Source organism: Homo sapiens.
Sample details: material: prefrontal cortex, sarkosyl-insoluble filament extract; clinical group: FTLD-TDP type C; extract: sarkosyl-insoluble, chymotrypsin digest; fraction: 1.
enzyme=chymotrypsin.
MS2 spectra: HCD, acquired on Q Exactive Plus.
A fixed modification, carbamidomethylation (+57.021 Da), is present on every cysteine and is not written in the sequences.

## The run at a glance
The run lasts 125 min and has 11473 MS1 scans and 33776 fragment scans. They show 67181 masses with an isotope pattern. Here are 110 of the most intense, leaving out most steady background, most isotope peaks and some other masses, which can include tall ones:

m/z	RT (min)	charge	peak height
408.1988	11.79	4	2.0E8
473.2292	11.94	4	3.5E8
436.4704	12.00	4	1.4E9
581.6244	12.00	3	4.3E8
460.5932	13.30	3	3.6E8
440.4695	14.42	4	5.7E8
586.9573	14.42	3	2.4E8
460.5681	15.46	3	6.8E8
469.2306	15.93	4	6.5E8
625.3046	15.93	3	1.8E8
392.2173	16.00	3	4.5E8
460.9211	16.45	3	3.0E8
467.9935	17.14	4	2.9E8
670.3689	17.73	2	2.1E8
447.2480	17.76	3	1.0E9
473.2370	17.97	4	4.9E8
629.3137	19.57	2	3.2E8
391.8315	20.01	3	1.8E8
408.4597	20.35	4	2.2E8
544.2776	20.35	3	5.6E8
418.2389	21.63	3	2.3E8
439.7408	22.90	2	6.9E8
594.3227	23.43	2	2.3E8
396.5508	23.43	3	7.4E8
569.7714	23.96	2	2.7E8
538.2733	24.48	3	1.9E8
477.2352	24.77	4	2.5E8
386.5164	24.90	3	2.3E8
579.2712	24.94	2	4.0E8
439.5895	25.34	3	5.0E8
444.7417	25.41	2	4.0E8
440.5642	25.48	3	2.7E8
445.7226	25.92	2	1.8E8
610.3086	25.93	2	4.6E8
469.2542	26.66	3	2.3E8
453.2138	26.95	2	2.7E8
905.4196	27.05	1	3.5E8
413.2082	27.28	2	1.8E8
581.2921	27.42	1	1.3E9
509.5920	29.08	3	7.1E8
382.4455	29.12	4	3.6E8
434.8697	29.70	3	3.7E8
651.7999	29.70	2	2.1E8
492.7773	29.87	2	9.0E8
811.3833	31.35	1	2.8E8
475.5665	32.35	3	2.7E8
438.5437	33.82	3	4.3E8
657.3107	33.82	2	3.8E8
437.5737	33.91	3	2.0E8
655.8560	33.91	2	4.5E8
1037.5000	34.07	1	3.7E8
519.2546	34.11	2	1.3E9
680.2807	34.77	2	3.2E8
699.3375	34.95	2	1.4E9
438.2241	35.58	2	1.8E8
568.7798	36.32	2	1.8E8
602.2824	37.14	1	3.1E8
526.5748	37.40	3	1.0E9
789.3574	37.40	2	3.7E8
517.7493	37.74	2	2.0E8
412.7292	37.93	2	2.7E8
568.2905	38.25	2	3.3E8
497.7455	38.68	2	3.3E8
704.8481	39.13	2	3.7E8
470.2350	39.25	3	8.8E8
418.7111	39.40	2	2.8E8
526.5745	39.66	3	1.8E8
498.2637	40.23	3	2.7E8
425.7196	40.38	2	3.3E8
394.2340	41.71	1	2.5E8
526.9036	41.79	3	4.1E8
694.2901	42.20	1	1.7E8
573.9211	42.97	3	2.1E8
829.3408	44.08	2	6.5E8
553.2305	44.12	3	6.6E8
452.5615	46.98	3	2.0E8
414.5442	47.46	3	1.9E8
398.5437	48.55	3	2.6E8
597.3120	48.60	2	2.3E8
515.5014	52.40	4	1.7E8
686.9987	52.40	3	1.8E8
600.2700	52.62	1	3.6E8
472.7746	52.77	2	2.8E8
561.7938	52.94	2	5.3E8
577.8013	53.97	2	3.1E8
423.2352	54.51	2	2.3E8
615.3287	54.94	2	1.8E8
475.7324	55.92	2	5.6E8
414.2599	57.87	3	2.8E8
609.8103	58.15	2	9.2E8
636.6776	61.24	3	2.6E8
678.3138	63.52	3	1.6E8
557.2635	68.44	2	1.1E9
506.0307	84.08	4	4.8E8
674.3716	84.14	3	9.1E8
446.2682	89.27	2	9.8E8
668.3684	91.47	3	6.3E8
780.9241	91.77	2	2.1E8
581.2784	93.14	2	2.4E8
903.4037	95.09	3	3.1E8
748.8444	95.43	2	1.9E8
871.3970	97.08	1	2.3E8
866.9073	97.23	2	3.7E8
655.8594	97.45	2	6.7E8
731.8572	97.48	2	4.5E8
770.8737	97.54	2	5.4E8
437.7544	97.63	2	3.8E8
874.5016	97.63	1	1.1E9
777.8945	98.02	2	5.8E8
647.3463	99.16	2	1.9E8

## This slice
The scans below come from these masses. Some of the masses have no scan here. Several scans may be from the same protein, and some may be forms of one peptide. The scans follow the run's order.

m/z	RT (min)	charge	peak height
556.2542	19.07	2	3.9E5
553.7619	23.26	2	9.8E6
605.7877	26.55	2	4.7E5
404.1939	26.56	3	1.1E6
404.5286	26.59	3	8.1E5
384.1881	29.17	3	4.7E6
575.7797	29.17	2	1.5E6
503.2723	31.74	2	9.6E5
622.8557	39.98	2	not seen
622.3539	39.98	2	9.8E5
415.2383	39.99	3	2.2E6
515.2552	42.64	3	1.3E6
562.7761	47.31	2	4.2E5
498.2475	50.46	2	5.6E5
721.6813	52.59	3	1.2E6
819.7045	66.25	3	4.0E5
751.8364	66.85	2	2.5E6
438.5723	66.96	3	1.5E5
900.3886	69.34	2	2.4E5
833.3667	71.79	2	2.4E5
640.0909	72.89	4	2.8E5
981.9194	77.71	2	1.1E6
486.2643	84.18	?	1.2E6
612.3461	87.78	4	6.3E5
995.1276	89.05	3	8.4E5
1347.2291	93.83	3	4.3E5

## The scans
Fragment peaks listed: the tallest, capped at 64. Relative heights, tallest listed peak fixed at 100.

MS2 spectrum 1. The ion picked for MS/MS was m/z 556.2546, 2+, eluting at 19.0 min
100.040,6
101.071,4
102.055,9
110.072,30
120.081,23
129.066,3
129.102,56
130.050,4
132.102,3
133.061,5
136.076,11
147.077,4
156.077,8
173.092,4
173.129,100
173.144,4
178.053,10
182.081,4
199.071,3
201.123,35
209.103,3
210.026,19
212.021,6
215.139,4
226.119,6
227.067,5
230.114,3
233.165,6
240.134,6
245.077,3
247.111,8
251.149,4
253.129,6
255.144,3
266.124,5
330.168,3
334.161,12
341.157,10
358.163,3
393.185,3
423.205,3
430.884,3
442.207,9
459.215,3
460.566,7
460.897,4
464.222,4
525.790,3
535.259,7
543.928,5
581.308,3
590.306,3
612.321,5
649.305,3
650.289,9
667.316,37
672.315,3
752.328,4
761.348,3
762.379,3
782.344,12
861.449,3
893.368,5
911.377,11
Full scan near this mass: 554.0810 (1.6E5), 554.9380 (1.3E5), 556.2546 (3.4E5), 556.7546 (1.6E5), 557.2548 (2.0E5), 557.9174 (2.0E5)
Fragment matches: 101.071 [immonium Q], 102.055 [immonium E], 110.072 [immonium H], 133.061 [y1+], 173.129 [a2+], 201.123 [b2+], 209.103 [internal HA], 226.119 [internal PQ], 227.067 [internal ED-H2O], 230.114 [internal QT], 245.077 [internal ED], 330.168 [b3+], 334.161 [y6++], 341.157 [y3+], 358.163 [internal LED], 442.207 [y4+], 535.259 [internal PQTHA], 649.305 [y6-H2O+], 650.289 [y6-NH3+], 667.316 [y6+], 782.344 [y7+], 893.368 [y8-H2O+]
Candidate: SLEDPQTHAN 0.99

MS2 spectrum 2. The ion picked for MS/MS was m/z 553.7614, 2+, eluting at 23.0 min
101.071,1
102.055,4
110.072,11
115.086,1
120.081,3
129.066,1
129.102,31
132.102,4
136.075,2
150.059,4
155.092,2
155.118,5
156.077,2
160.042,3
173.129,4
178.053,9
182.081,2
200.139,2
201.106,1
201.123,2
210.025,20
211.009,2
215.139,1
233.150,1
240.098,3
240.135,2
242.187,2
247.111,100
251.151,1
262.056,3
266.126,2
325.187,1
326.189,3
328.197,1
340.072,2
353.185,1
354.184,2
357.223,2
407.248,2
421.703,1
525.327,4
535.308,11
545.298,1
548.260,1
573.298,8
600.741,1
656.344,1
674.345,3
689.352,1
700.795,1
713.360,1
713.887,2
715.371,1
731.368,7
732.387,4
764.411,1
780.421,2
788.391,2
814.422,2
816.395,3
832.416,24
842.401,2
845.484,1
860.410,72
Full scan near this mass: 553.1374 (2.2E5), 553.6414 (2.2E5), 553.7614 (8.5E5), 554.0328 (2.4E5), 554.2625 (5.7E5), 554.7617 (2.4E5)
Fragment matches: 102.055 [immonium E], 150.059 [y1+], 173.129 [a2+], 201.123 [b2+], 247.111 [y2+], 357.223 [b3+], 421.703 [b8-H2O++], 573.298 [b5+], 674.345 [b6+], 713.360 [b7-H2O+], 731.368 [b7+], 832.416 [a8+], 842.401 [b8-H2O+], 860.410 [b8+]
Candidate: TVRTDTGEPM 0.99

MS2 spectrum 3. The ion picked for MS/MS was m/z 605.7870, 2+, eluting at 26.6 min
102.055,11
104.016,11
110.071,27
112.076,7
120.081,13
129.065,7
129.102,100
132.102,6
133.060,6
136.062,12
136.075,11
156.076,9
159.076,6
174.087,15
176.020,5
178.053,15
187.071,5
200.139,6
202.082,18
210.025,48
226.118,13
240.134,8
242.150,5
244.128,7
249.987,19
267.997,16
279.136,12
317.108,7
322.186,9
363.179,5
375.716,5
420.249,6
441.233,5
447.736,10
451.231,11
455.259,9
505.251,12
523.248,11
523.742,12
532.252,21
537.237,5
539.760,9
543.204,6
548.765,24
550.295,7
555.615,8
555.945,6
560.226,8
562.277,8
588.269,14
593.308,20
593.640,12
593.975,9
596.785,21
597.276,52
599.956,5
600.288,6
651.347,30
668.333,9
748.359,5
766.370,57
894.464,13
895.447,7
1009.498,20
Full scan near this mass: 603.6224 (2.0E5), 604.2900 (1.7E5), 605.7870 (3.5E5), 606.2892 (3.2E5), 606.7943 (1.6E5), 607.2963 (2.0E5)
Fragment matches: 102.055 [immonium E], 120.081 [immonium F], 174.087 [a2+], 202.082 [b2+], 317.108 [b3+], 322.186 [y2+], 447.736 [y7++], 451.231 [y3+], 505.251 [y8++], 523.248 [b9++], 539.760 [y9-H2O++], 543.204 [b5-NH3+], 548.765 [y9++], 550.295 [y4+], 560.226 [b5+], 596.785 [precursor-H2O++], 597.276 [precursor-NH3++], 651.347 [y5+], 748.359 [y6-H2O+], 766.370 [y6+], 894.464 [y7+], 1009.498 [y8+]
Candidate: NSDKDTVERF 0.99

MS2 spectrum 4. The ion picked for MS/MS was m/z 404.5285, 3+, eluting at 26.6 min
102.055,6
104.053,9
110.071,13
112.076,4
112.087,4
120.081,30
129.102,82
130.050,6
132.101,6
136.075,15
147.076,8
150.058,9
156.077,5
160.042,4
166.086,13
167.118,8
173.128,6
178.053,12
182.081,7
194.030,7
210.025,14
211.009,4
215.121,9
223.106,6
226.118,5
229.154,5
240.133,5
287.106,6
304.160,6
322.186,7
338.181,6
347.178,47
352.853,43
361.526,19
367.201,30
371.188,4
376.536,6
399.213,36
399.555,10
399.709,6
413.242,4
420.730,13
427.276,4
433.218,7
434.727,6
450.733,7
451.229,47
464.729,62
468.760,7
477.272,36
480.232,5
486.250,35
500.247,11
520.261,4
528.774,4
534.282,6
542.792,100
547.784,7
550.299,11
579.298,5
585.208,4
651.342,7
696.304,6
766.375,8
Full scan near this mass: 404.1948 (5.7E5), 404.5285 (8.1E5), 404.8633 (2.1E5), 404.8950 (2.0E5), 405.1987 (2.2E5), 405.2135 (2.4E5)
Fragment matches: 102.055 [immonium E], 112.087 [immonium R-NH3], 120.081 [immonium F], 166.086 [y1+], 223.106 [b4++], 226.118 [y3++], 322.186 [y2+], 433.218 [y3-H2O+], 451.229 [y3+], 550.299 [y4+], 651.342 [y5+], 766.375 [y6+]
Candidate: NSDKDTVERF isolated at M+1 0.90

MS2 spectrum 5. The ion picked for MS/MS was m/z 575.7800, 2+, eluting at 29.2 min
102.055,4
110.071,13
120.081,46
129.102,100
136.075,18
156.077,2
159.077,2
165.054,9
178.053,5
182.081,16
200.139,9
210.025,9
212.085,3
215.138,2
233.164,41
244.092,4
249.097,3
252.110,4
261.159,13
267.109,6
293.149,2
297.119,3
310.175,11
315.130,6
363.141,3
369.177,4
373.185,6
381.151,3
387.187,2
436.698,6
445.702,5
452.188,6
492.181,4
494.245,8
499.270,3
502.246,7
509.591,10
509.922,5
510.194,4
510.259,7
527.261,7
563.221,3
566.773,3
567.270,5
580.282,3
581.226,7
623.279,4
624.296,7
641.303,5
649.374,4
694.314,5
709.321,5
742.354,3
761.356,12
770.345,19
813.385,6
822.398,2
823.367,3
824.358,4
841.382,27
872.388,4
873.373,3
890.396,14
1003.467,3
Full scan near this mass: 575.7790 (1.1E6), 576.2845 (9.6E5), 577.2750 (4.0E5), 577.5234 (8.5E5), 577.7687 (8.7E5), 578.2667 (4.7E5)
Fragment matches: 102.055 [immonium E], 110.071 [immonium H], 120.081 [immonium F], 136.075 [immonium Y], 182.081 [y1+], 200.139 [internal AK], 233.164 [a2+], 244.092 [internal NE], 249.097 [internal EH-H2O], 252.110 [internal HN], 261.159 [b2+], 267.109 [internal EH], 293.149 [y2-NH3+], 297.119 [internal NEA-H2O], 310.175 [y2+], 315.130 [internal NEA], 363.141 [internal EHN-H2O], 381.151 [internal EHN], 436.698 [y7-H2O++], 445.702 [y7++], 452.188 [internal HNEA], 502.246 [y8++], 510.194 [internal EHNE], 510.259 [y4+], 527.261 [b4+], 566.773 [precursor-H2O++], 567.270 [precursor-NH3++], 624.296 [y5+], 641.303 [b5+], 742.354 [a6+], 761.356 [y6+], 770.345 [b6+], 813.385 [a7+], 823.367 [b7-H2O+], 824.358 [b7-NH3+], 841.382 [b7+], 872.388 [y7-H2O+], 873.373 [y7-NH3+], 890.396 [y7+]
Candidate: FLEHNEAKY 0.99

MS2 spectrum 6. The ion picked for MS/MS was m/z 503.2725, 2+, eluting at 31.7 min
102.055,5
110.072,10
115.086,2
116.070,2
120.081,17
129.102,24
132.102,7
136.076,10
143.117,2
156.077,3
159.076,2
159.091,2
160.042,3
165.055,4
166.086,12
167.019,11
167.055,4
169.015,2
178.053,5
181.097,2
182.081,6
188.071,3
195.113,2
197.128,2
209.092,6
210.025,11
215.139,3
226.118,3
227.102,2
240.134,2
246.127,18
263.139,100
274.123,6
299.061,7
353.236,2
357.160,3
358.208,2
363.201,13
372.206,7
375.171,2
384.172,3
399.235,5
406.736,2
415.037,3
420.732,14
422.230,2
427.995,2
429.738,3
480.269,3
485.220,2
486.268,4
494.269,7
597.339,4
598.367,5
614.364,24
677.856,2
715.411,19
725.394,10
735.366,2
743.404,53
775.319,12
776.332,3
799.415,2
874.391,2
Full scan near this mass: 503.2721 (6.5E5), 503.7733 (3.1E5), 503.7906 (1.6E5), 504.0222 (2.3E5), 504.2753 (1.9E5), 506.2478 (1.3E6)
Fragment matches: 102.055 [immonium E], 120.081 [immonium F], 166.086 [y1+], 209.092 [internal EP-H2O], 227.102 [internal EP], 263.139 [y2+], 363.201 [b6-H2O++], 372.206 [b6++], 399.235 [b3+], 420.732 [b7++], 486.268 [b4+], 494.269 [precursor-H2O++], 597.339 [b5-NH3+], 614.364 [b5+], 715.411 [a6+], 725.394 [b6-H2O+], 743.404 [b6+]
Candidate: RLESKEPF 0.98

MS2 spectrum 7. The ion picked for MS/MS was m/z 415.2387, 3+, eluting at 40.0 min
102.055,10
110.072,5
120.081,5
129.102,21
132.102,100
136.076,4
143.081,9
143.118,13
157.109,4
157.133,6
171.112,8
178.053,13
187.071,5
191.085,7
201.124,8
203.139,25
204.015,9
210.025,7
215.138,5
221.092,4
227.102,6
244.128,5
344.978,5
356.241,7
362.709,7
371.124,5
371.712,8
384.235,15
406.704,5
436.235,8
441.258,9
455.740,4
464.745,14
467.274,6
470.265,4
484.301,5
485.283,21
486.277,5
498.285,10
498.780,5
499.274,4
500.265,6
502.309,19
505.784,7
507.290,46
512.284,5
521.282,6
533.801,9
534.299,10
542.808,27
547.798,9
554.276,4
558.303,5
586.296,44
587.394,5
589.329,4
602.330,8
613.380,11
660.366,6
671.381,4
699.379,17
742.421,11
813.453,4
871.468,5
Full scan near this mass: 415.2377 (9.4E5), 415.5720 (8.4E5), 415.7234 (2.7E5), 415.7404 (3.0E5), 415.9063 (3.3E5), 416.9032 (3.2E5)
Fragment matches: 102.055 [immonium E], 132.102 [y1+], 203.139 [y2+], 356.241 [a3+], 362.709 [b6-H2O++], 371.712 [b6++], 384.235 [b3+], 436.235 [b7++], 455.740 [b8-H2O++], 464.745 [b8++], 467.274 [b4-H2O+], 485.283 [b4+], 512.284 [b9-H2O++], 521.282 [b9++], 547.798 [b10-H2O++], 613.380 [b5+], 742.421 [b6+], 871.468 [b7+]
Candidate: RQVTKEEGLAL 0.99

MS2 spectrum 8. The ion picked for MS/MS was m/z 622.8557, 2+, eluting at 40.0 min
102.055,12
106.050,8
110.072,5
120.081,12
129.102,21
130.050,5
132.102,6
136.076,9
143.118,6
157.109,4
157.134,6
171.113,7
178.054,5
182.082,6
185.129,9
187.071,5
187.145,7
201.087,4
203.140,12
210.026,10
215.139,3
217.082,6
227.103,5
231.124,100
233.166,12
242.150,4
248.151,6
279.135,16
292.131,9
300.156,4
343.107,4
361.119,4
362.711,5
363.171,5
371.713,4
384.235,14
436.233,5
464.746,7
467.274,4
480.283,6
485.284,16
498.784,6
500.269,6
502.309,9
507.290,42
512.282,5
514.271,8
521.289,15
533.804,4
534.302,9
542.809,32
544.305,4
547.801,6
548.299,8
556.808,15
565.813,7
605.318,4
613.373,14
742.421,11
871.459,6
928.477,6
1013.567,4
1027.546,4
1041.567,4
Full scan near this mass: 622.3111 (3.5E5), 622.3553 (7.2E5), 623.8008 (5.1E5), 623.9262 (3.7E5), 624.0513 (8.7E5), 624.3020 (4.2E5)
Fragment matches: 102.055 [immonium E], 132.102 [y1+], 185.129 [y2-H2O+], 203.140 [y2+], 242.150 [internal GLA], 300.156 [internal EGL], 362.711 [b6-H2O++], 371.713 [b6++], 384.235 [b3+], 436.233 [b7++], 464.746 [b8++], 467.274 [b4-H2O+], 485.284 [b4+], 512.282 [b9-H2O++], 521.289 [b9++], 544.305 [y10++], 547.801 [b10-H2O++], 548.299 [b10-NH3++], 556.808 [b10++], 613.373 [b5+], 742.421 [b6+], 871.459 [b7+], 928.477 [b8+], 1041.567 [b9+]
Candidate: RQVTKEEGLAL isolated at M+1 0.99

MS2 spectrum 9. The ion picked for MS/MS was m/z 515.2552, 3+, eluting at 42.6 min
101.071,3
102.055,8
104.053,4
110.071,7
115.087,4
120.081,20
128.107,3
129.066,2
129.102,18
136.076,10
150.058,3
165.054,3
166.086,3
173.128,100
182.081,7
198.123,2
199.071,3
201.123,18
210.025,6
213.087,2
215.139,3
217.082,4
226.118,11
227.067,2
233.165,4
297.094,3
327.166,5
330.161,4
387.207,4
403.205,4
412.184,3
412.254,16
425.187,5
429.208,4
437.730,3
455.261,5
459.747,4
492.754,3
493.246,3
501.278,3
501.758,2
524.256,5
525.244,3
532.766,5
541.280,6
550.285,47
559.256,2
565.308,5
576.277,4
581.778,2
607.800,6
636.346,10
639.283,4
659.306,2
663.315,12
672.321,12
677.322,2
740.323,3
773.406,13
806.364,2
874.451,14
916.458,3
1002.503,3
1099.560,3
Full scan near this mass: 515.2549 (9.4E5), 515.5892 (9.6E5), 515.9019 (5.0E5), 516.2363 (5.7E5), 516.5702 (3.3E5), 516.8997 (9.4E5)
Compared with scan 1, this peptide measures about 432.25 Da heavier. Shared peaks include scan 1's b2+ and b3+. Shifted by that mass, divided by the ion's charge: that scan's y1+ to 565.308 (y4+ here), y3+ to 773.406 (y6+ here), y4+ to 874.451 (y7+ here), y6+ to 1099.560 (y9+ here), y6++ to 550.285 (y9++ here).
Fragment matches: 101.071 [immonium Q], 102.055 [immonium E], 110.071 [immonium H], 136.076 [immonium Y], 173.128 [a2+], 182.081 [y1+], 198.123 [internal PQ-CO], 201.123 [b2+], 213.087 [internal DP], 226.118 [internal PQ], 327.166 [internal PQT], 330.161 [b3+], 387.207 [y6++], 437.730 [y7++], 492.754 [y8-H2O++], 493.246 [y8-NH3++], 501.758 [y8++], 541.280 [y9-H2O++], 550.285 [y9++], 565.308 [y4+], 607.800 [y10++], 636.346 [y5+], 663.315 [y11-H2O++], 672.321 [y11++], 773.406 [y6+], 874.451 [y7+], 1002.503 [y8+], 1099.560 [y9+]
Candidate: SLEDPQTHANRIY 0.99

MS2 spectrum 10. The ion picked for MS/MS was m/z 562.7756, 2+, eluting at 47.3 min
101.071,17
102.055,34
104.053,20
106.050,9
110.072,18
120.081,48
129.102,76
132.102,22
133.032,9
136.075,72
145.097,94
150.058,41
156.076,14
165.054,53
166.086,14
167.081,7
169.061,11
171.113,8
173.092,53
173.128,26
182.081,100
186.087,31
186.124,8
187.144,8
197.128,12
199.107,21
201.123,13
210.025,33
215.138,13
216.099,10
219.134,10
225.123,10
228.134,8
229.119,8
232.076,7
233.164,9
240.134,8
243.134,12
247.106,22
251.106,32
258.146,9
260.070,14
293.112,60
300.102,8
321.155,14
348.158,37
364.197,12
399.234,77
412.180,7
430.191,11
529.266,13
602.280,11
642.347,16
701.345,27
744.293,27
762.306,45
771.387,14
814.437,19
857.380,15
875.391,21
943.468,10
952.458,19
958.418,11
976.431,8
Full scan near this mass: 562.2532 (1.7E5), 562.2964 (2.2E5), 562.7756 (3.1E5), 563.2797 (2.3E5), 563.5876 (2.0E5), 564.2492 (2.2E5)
Fragment matches: 102.055 [immonium E], 136.075 [immonium Y], 145.097 [a2+], 173.092 [b2+], 182.081 [y1+], 293.112 [y2-H2O+], 430.191 [internal DGKE], 602.280 [b6+], 701.345 [b7+], 814.437 [b8+], 943.468 [b9+], 952.458 [y8+]
Candidate: TADGKEVLEY 0.99

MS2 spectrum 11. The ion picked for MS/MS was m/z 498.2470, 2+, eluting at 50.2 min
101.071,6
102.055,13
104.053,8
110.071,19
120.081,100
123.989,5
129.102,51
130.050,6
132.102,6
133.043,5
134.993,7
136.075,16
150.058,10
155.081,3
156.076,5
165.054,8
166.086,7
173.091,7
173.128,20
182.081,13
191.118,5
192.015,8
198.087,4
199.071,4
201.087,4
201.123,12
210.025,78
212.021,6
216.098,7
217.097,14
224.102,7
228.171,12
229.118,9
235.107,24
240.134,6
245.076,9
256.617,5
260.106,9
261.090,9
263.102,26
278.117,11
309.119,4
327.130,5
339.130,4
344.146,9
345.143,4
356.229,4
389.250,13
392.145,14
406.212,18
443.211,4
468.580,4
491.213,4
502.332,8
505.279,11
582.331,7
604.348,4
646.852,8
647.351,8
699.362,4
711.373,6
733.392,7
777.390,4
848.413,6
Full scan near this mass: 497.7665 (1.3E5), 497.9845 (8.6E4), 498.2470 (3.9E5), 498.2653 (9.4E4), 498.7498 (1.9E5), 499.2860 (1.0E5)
Fragment matches: 101.071 [immonium Q], 102.055 [immonium E], 104.053 [immonium M], 120.081 [immonium F], 150.058 [y1+], 235.107 [a2+], 260.106 [y2-H2O+], 261.090 [y2-NH3+], 263.102 [b2+], 278.117 [y2+], 344.146 [internal DEV], 356.229 [internal VKQ], 392.145 [b3+], 406.212 [y3+], 443.211 [internal DEVV], 491.213 [b4+], 505.279 [y4+], 604.348 [y5+], 733.392 [y6+], 848.413 [y7+]
Candidate: FDEVVKQM 0.99

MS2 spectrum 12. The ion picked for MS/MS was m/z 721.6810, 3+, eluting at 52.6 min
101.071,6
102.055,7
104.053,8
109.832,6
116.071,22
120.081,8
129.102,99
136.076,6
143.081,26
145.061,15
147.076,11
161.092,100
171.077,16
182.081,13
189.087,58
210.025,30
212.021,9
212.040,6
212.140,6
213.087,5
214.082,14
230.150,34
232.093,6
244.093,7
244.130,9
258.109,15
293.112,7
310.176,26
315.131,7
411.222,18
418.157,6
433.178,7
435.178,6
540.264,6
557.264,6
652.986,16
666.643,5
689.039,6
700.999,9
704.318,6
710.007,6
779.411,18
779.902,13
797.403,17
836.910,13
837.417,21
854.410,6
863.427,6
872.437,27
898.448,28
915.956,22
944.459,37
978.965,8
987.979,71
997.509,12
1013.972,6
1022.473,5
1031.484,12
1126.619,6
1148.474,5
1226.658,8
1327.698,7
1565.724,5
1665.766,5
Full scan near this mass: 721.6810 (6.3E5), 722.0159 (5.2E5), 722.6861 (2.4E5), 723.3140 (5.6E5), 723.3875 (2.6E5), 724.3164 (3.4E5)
Fragment matches: 102.055 [immonium E], 136.076 [immonium Y], 145.061 [internal SG], 147.076 [y2-NH3++], 161.092 [a2+], 171.077 [b2-H2O+], 182.081 [y1+], 189.087 [b2+], 212.140 [internal TK-H2O], 214.082 [internal SSG-H2O], 230.150 [internal TK], 232.093 [internal SSG], 258.109 [b3-H2O+], 310.176 [y2+], 315.131 [b4-H2O+], 411.222 [y3+], 540.264 [y4+], 779.411 [y14++], 797.403 [y7+], 836.910 [y15++], 837.417 [y15++ isotope], 863.427 [y16-H2O++], 872.437 [y16++], 898.448 [y8+], 915.956 [y17++], 944.459 [y18++], 978.965 [y19-H2O++], 987.979 [y19++], 997.509 [y9+], 1022.473 [y20-H2O++], 1031.484 [y20++], 1226.658 [y11+], 1327.698 [y12+]
Candidate: TSSGSAN[Deamidated]TETTKVTGSLETKY 0.95

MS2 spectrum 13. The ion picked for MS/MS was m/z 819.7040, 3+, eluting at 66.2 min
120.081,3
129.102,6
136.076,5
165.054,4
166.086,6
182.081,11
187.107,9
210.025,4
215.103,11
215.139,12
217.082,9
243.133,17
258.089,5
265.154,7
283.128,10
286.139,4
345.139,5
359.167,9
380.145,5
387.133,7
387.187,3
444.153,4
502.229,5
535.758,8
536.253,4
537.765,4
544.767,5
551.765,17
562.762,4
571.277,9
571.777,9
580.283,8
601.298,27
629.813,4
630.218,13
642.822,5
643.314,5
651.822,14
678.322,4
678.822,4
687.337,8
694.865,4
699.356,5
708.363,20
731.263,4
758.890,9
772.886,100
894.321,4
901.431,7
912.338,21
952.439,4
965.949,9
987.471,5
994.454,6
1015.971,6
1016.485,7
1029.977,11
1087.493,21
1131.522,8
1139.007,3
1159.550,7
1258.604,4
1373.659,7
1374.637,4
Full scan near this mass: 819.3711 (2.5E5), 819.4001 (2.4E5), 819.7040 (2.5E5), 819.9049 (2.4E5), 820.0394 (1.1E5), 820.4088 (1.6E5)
Fragment matches: 136.076 [immonium Y], 182.081 [y1+], 215.139 [internal TL], 217.082 [internal SE], 243.133 [internal LE], 258.089 [internal PC], 283.128 [y2+], 345.139 [internal GSEA], 359.167 [b3+], 380.145 [y3-H2O+], 387.133 [internal EPC], 387.187 [internal SEAV], 444.153 [internal PCEG], 502.229 [b10++], 551.765 [b11++], 601.298 [b12++], 630.218 [internal PCEGAD], 642.822 [b13-H2O++], 643.314 [b13-NH3++], 651.822 [b13++], 699.356 [b14-H2O++], 708.363 [b14++], 772.886 [b15++], 894.321 [y8-H2O+], 901.431 [b17++], 912.338 [y8+], 965.949 [b18++], 994.454 [b19++], 1029.977 [b20++], 1087.493 [b21++]
Candidate: RSDSRGGSEAVVTLEPCEGADTY isolated at M+1 0.99

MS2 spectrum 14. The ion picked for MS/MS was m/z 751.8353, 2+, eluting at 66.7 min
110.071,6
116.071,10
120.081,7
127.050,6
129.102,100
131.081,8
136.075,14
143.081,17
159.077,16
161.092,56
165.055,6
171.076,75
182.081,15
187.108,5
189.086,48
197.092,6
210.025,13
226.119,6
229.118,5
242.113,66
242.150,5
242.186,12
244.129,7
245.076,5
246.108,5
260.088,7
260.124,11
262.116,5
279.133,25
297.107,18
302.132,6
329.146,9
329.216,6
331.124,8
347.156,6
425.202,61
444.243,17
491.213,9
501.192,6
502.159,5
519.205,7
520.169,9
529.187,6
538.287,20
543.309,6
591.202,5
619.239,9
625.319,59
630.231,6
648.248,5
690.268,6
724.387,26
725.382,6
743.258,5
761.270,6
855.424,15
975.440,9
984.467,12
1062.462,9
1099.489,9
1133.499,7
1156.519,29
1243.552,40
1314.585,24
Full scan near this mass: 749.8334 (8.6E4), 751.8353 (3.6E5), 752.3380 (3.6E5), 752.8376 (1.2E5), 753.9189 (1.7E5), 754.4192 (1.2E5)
Fragment matches: 131.081 [internal SA-CO], 136.075 [immonium Y], 159.077 [internal SA], 161.092 [a2+], 171.076 [b2-H2O+], 182.081 [y1+], 187.108 [internal VS], 189.086 [b2+], 242.113 [b3-H2O+], 242.186 [internal LK], 244.129 [internal KD], 245.076 [internal DE], 246.108 [internal SAS], 260.088 [internal SGD], 260.124 [b3+], 297.107 [y2+], 329.146 [b4-H2O+], 329.216 [internal SLK], 331.124 [internal ASGD], 347.156 [b4+], 425.202 [y3+], 444.243 [internal SLKD], 501.192 [b6-H2O+], 519.205 [b6+], 538.287 [y4+], 625.319 [y5+], 630.231 [b7-H2O+], 648.248 [b7+], 724.387 [y6+], 761.270 [b8-H2O+], 855.424 [y7+], 984.467 [y8+], 1099.489 [y9+], 1156.519 [y10+], 1243.552 [y11+], 1314.585 [y12+]
Candidate: TSASGDEMVSLKDY 0.99

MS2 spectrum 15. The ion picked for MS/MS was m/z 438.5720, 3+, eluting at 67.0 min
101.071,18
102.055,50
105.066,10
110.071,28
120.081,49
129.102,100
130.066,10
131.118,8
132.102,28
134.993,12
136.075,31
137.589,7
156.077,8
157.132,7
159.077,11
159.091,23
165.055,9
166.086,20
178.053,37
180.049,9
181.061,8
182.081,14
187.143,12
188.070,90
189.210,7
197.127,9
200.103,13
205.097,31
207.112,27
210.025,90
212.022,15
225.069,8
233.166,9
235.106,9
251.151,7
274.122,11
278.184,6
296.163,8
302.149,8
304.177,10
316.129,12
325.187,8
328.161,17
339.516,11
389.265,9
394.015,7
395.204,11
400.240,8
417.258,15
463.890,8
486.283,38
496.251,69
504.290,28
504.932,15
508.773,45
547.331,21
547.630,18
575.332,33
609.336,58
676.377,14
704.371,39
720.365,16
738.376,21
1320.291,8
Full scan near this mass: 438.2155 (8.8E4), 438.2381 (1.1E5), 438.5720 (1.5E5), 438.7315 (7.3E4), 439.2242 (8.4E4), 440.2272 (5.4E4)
Fragment matches: 102.055 [immonium E], 120.081 [immonium F], 136.075 [immonium Y], 182.081 [y1+], 296.163 [y5-H2O++], 304.177 [b2+], 389.265 [a3+], 395.204 [y3+], 400.240 [b3-NH3+], 417.258 [b3+], 486.283 [b4-H2O+], 496.251 [y4+], 504.290 [b4+], 547.331 [a5+], 575.332 [b5+], 609.336 [y5+], 676.377 [a6+], 704.371 [b6+], 720.365 [y6-H2O+], 738.376 [y6+]
Candidate: RFLSAELTRGY isolated at M+1 0.99

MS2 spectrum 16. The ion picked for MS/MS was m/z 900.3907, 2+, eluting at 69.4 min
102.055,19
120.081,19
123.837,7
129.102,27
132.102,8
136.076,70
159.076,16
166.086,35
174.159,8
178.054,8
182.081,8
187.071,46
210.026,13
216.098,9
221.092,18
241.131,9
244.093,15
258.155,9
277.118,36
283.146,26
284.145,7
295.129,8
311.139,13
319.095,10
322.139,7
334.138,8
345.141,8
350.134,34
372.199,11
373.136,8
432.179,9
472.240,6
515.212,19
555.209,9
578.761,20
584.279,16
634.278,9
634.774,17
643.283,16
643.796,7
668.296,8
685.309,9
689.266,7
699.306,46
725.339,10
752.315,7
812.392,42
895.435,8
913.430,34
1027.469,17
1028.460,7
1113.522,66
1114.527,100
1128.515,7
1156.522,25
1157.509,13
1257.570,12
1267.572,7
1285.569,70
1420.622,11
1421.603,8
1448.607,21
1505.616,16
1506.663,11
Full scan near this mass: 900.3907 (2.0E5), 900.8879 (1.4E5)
Fragment matches: 102.055 [immonium E], 120.081 [immonium F], 136.076 [immonium Y], 159.076 [internal GE-CO], 166.086 [y1+], 187.071 [internal GE], 216.098 [internal TN], 221.092 [internal YG], 241.131 [b2-NH3+], 244.093 [internal NE], 258.155 [b2+], 277.118 [y2-H2O+], 295.129 [y2+], 334.138 [y3-H2O+], 345.141 [internal TNE], 350.134 [internal EYG], 372.199 [b3+], 373.136 [internal NEE], 515.212 [y4+], 578.761 [b10++], 584.279 [b5+], 634.278 [b11-H2O++], 634.774 [b11-NH3++], 643.283 [b11++], 699.306 [b6+], 812.392 [b7+], 895.435 [b8-H2O+], 913.430 [b8+], 1027.469 [b9+], 1156.522 [b10+], 1257.570 [a11+], 1267.572 [b11-H2O+], 1285.569 [b11+], 1420.622 [a12+], 1448.607 [b12+]
Candidate: TRNPDDITNEEYGEF 0.99

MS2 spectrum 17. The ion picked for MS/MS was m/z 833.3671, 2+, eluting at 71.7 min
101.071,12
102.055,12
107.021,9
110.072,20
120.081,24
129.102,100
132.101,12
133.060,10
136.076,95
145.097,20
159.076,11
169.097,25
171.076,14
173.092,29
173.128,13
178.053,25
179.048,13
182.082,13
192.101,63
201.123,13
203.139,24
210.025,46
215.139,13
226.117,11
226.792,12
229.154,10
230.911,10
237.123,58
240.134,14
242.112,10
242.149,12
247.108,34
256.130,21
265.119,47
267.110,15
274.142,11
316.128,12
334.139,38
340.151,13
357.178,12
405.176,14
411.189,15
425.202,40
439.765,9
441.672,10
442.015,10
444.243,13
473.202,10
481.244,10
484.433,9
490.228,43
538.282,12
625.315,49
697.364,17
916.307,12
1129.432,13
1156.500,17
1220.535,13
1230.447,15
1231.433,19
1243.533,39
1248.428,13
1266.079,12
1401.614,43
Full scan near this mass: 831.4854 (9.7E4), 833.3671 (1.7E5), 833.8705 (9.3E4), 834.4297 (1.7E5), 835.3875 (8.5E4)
Compared with scan 14, this peptide measures about 163.06 Da heavier. Recurring here: scan 14's y1+, y3+, y4+, y5+, y10+ and y11+.
Fragment matches: 102.055 [immonium E], 136.076 [immonium Y], 182.082 [y1+], 237.123 [a2+], 247.108 [b2-H2O+], 265.119 [b2+], 334.139 [b3-H2O+], 405.176 [b4-H2O+], 425.202 [y3+], 444.243 [internal SLKD], 538.282 [y4+], 625.315 [y5+], 1156.500 [y10+], 1243.533 [y11+], 1401.614 [y13+]
Candidate: YTSASGDEMVSLKDY 0.99

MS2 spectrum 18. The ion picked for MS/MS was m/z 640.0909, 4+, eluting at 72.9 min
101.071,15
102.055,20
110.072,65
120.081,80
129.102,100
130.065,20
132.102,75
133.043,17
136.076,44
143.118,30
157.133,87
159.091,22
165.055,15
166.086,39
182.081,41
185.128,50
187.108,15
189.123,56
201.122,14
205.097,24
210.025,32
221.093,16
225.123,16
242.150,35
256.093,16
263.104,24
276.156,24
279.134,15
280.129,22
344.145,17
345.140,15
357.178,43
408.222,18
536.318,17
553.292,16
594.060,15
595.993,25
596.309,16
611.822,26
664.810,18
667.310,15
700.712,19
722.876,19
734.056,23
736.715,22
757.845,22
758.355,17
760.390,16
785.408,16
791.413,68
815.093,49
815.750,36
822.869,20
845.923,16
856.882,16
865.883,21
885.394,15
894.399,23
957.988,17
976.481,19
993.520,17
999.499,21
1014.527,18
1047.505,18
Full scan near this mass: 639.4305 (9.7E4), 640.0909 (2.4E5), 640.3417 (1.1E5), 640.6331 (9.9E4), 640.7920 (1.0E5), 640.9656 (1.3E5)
Fragment matches: 101.071 [immonium Q], 102.055 [immonium E], 110.072 [immonium H], 120.081 [immonium F], 157.133 [a2+], 166.086 [y1+], 185.128 [b2+], 242.150 [b3+], 263.104 [y2-NH3+], 280.129 [y2+], 345.140 [internal SEQ], 357.178 [b4+], 408.222 [y3+], 536.318 [y4+], 722.876 [y12++], 734.056 [y19+++], 791.413 [y21+++], 815.093 [y22+++], 957.988 [y16++], 993.520 [y8+], 999.499 [b10+]
Candidate: IAGDTALDKNIHQSVSEQIKKNF isolated at M+1 0.98

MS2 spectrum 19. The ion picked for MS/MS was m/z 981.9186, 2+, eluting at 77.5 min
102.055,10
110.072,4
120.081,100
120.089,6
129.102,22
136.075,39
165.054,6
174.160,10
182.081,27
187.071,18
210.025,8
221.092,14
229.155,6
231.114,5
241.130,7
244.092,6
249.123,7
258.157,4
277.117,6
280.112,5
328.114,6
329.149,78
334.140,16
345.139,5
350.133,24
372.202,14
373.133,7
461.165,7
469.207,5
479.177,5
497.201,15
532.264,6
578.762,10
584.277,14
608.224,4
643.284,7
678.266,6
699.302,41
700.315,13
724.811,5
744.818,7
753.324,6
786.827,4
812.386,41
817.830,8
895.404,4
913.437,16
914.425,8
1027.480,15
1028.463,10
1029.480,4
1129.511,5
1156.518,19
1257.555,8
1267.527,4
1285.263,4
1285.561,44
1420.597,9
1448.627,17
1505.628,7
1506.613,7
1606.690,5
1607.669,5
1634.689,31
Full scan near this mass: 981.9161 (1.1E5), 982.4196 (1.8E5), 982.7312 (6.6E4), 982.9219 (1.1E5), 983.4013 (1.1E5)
Relative to scan 16, this peptide measures about 163.06 Da heavier. Recurring here: scan 16's b7+, b8+, b9+, b10+, b10++, b11+, b11++ and b12+. Moved by the same mass: that scan's y1+ to 329.149 (y2+ here), y4+ to 678.266 (y5+ here).
Fragment matches: 102.055 [immonium E], 120.081 [immonium F], 136.075 [immonium Y], 182.081 [y1+], 187.071 [internal GE], 221.092 [internal YG], 241.130 [b2-NH3+], 244.092 [internal NE], 249.123 [internal EF-CO], 258.157 [b2+], 277.117 [internal EF], 328.114 [internal PDD], 329.149 [y2+], 334.140 [internal GEF], 345.139 [internal TNE], 350.133 [internal EYG], 372.202 [b3+], 373.133 [internal NEE], 479.177 [internal EEYG], 497.201 [y4-H2O+], 578.762 [b10++], 584.277 [b5+], 643.284 [b11++], 678.266 [y5+], 699.302 [b6+], 724.811 [b12++], 744.818 [b13-NH3++], 753.324 [b13++], 812.386 [b7+], 913.437 [b8+], 1027.480 [b9+], 1156.518 [b10+], 1285.561 [b11+], 1448.627 [b12+], 1505.628 [b13+], 1606.690 [a14+], 1634.689 [b14+]
Candidate: TRNPDDITNEEYGEFY 0.99

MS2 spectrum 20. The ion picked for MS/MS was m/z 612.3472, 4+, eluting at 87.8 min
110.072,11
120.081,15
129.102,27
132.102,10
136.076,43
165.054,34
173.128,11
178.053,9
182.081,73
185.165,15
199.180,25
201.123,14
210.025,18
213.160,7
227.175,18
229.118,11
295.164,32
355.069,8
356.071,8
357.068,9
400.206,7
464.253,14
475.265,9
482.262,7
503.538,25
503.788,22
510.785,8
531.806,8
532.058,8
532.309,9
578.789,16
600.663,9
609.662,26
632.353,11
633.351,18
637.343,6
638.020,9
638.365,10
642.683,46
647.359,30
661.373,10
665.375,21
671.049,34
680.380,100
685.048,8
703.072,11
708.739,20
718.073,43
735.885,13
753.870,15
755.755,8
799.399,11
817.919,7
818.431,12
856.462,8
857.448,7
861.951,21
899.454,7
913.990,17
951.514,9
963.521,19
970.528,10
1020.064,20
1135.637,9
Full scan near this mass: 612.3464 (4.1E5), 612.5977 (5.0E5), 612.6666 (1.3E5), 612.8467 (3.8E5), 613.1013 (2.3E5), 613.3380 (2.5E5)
Fragment matches: 136.076 [immonium Y], 182.081 [y1+], 185.165 [internal LV-CO], 199.180 [internal IL-CO], 201.123 [internal DL-CO], 213.160 [internal LV], 227.175 [internal IL], 229.118 [internal DL], 295.164 [y2+], 400.206 [b7++], 464.253 [b8++], 578.789 [b10++], 609.662 [b16+++], 642.683 [b17+++], 680.380 [b18+++], 718.073 [b19+++], 735.885 [b13++], 799.399 [b7+], 857.448 [b15++], 913.990 [b16++], 963.521 [b17++], 1020.064 [b18++]
Candidate: RQKAEADKNDKSVKDLVILLY 0.99

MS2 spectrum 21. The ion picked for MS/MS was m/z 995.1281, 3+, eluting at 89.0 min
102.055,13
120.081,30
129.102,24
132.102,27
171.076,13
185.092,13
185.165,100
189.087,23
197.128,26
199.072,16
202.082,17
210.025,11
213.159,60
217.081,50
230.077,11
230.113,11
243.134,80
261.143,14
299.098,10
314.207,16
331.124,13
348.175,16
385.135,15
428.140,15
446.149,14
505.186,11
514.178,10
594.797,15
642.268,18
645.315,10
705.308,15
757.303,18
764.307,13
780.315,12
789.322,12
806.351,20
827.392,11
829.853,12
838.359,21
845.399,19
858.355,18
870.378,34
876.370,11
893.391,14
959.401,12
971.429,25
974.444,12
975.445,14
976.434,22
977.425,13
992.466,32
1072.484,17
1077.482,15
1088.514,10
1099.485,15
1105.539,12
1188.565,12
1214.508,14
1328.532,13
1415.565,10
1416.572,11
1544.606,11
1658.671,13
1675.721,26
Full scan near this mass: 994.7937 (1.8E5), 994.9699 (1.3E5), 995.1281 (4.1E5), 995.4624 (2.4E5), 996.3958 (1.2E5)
Fragment matches: 102.055 [immonium E], 120.081 [immonium F], 132.102 [y1+], 171.076 [internal TS-H2O], 185.165 [a2+], 189.087 [internal TS], 199.072 [internal SE-H2O], 202.082 [internal SN], 213.159 [b2+], 217.081 [internal SE], 230.077 [internal DN], 230.113 [internal TQ], 243.134 [y2-H2O+], 261.143 [y2+], 314.207 [b3+], 331.124 [internal SDQ], 348.175 [y3+], 385.135 [internal PDGD], 446.149 [internal DNSE], 514.178 [internal PDGDE], 642.268 [internal PDGDEK], 705.308 [y6+], 789.322 [y7-NH3+], 806.351 [y7+], 827.392 [b8-H2O+], 829.853 [y15-NH3++], 838.359 [y15++], 845.399 [b8+], 974.444 [b9-H2O+], 975.445 [b9-NH3+], 992.466 [b9+], 1088.514 [b10-NH3+], 1105.539 [b10+], 1675.721 [y15+]
Candidate: LVTSNSDQFLTTPDGDEKDITQDNSEL isolated at M+1 0.90

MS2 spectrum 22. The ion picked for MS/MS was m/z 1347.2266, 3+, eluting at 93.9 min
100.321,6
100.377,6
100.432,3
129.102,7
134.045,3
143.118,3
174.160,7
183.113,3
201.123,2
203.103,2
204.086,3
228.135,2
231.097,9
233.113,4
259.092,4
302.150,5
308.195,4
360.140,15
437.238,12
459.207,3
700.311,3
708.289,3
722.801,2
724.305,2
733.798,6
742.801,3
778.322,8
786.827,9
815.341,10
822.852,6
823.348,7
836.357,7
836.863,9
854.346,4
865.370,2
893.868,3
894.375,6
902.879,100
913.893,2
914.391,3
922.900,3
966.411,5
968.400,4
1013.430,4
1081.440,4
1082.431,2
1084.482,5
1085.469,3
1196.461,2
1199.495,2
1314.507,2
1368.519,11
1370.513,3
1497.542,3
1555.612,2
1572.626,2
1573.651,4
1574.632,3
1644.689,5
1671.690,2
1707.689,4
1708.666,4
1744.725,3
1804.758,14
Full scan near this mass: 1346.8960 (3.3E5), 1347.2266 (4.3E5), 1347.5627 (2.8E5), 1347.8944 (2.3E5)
Fragment matches: 134.045 [y1+], 143.118 [a2+], 183.113 [internal VT-H2O], 201.123 [internal VT], 203.103 [internal TE-CO], 228.135 [b3+], 231.097 [internal TE], 233.113 [y2+], 259.092 [internal EE], 308.195 [internal PPL], 360.140 [internal TEE], 437.238 [internal PPLE], 459.207 [internal VTEE], 700.311 [b7+], 815.341 [b8+], 854.346 [y15++], 865.370 [y7+], 893.868 [y16-H2O++], 894.375 [b9-H2O+], 902.879 [y16++], 966.411 [y8+], 968.400 [y17++], 1013.430 [b10+], 1081.440 [y9+], 1084.482 [b11+], 1196.461 [y10+], 1199.495 [b12+], 1314.507 [b13+], 1368.519 [y12+], 1497.542 [y13+], 1555.612 [b16-H2O+], 1573.651 [b16+], 1644.689 [b17+], 1707.689 [y15+], 1804.758 [y16+]
Candidate: GLGIDEDDPTADDTSAAVTEEMPPLEGDDDTSRMEEVD isolated at M+2 0.99

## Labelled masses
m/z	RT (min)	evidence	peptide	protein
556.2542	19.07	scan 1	SLEDPQTHAN	HSP90AA1
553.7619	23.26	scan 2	TVRTDTGEPM	HSP90AA1
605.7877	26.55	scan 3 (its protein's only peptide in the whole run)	NSDKDTVERF	KIF1A (rests on one peptide)
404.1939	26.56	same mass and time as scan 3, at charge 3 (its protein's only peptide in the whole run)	NSDKDTVERF	KIF1A (rests on one peptide)
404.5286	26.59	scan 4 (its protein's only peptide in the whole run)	NSDKDTVERF isolated at M+1	KIF1A (rests on one peptide)
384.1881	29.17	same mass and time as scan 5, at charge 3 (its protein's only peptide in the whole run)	FLEHNEAKY	TAPT1 (rests on one peptide)
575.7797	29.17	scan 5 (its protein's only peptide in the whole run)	FLEHNEAKY	TAPT1 (rests on one peptide)
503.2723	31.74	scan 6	RLESKEPF	RALYL
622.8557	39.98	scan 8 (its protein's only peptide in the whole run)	RQVTKEEGLAL isolated at M+1	RIT1 (rests on one peptide)
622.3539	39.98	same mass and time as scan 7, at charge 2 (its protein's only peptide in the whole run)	RQVTKEEGLAL	RIT1 (rests on one peptide)
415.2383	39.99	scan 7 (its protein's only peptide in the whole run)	RQVTKEEGLAL	RIT1 (rests on one peptide)
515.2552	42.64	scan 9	SLEDPQTHANRIY	HSP90AA1
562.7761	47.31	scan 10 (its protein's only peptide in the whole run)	TADGKEVLEY	TRAPPC4 (rests on one peptide)
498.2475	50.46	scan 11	FDEVVKQM	COQ10B
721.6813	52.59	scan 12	TSSGSAN[Deamidated]TETTKVTGSLETKY	VDAC1
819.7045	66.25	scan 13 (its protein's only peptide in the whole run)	RSDSRGGSEAVVTLEPCEGADTY isolated at M+1	KIF1A (rests on one peptide)
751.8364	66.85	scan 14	TSASGDEMVSLKDY	HSP90AA1
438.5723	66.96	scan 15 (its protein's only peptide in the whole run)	RFLSAELTRGY isolated at M+1	TAPT1 (rests on one peptide)
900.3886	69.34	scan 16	TRNPDDITNEEYGEF	HSP90AA1 (or a close relative)
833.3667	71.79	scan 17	YTSASGDEMVSLKDY	HSP90AA1
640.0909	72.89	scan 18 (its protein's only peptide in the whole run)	IAGDTALDKNIHQSVSEQIKKNF isolated at M+1	CAMK1 (rests on one peptide)
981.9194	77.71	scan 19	TRNPDDITNEEYGEFY	HSP90AA1
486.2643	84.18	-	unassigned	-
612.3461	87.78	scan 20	RQKAEADKNDKSVKDLVILLY	HSP90AA1
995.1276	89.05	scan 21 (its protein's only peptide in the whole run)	LVTSNSDQFLTTPDGDEKDITQDNSEL isolated at M+1	TAPT1 (rests on one peptide)
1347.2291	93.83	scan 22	GLGIDEDDPTADDTSAAVTEEMPPLEGDDDTSRMEEVD isolated at M+2	HSP90AA1

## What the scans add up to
- Scans 1, 2, 9, 14, 16, 17, 19, 20 and 22: 9 peptides of Heat shock protein HSP 90-alpha (HSP90AA1, P07900). These scans cover residues 171-180, 298-313, 466-480, 647-667, 677-689 and 695-732 of its 732 residues. 1 of the peptides could also come from a close relative.
- Scans 3, 4 and 13: 2 peptides of Kinesin-like protein KIF1A (KIF1A, Q12756). These scans cover residues 544-566 and 1608-1617 of its 1690 residues.
- Scans 5, 15 and 21: 3 peptides of Transmembrane anterior posterior transformation protein 1 homolog (TAPT1, Q6NXT6). These scans cover residues 72-91 and 518-544 of its 567 residues.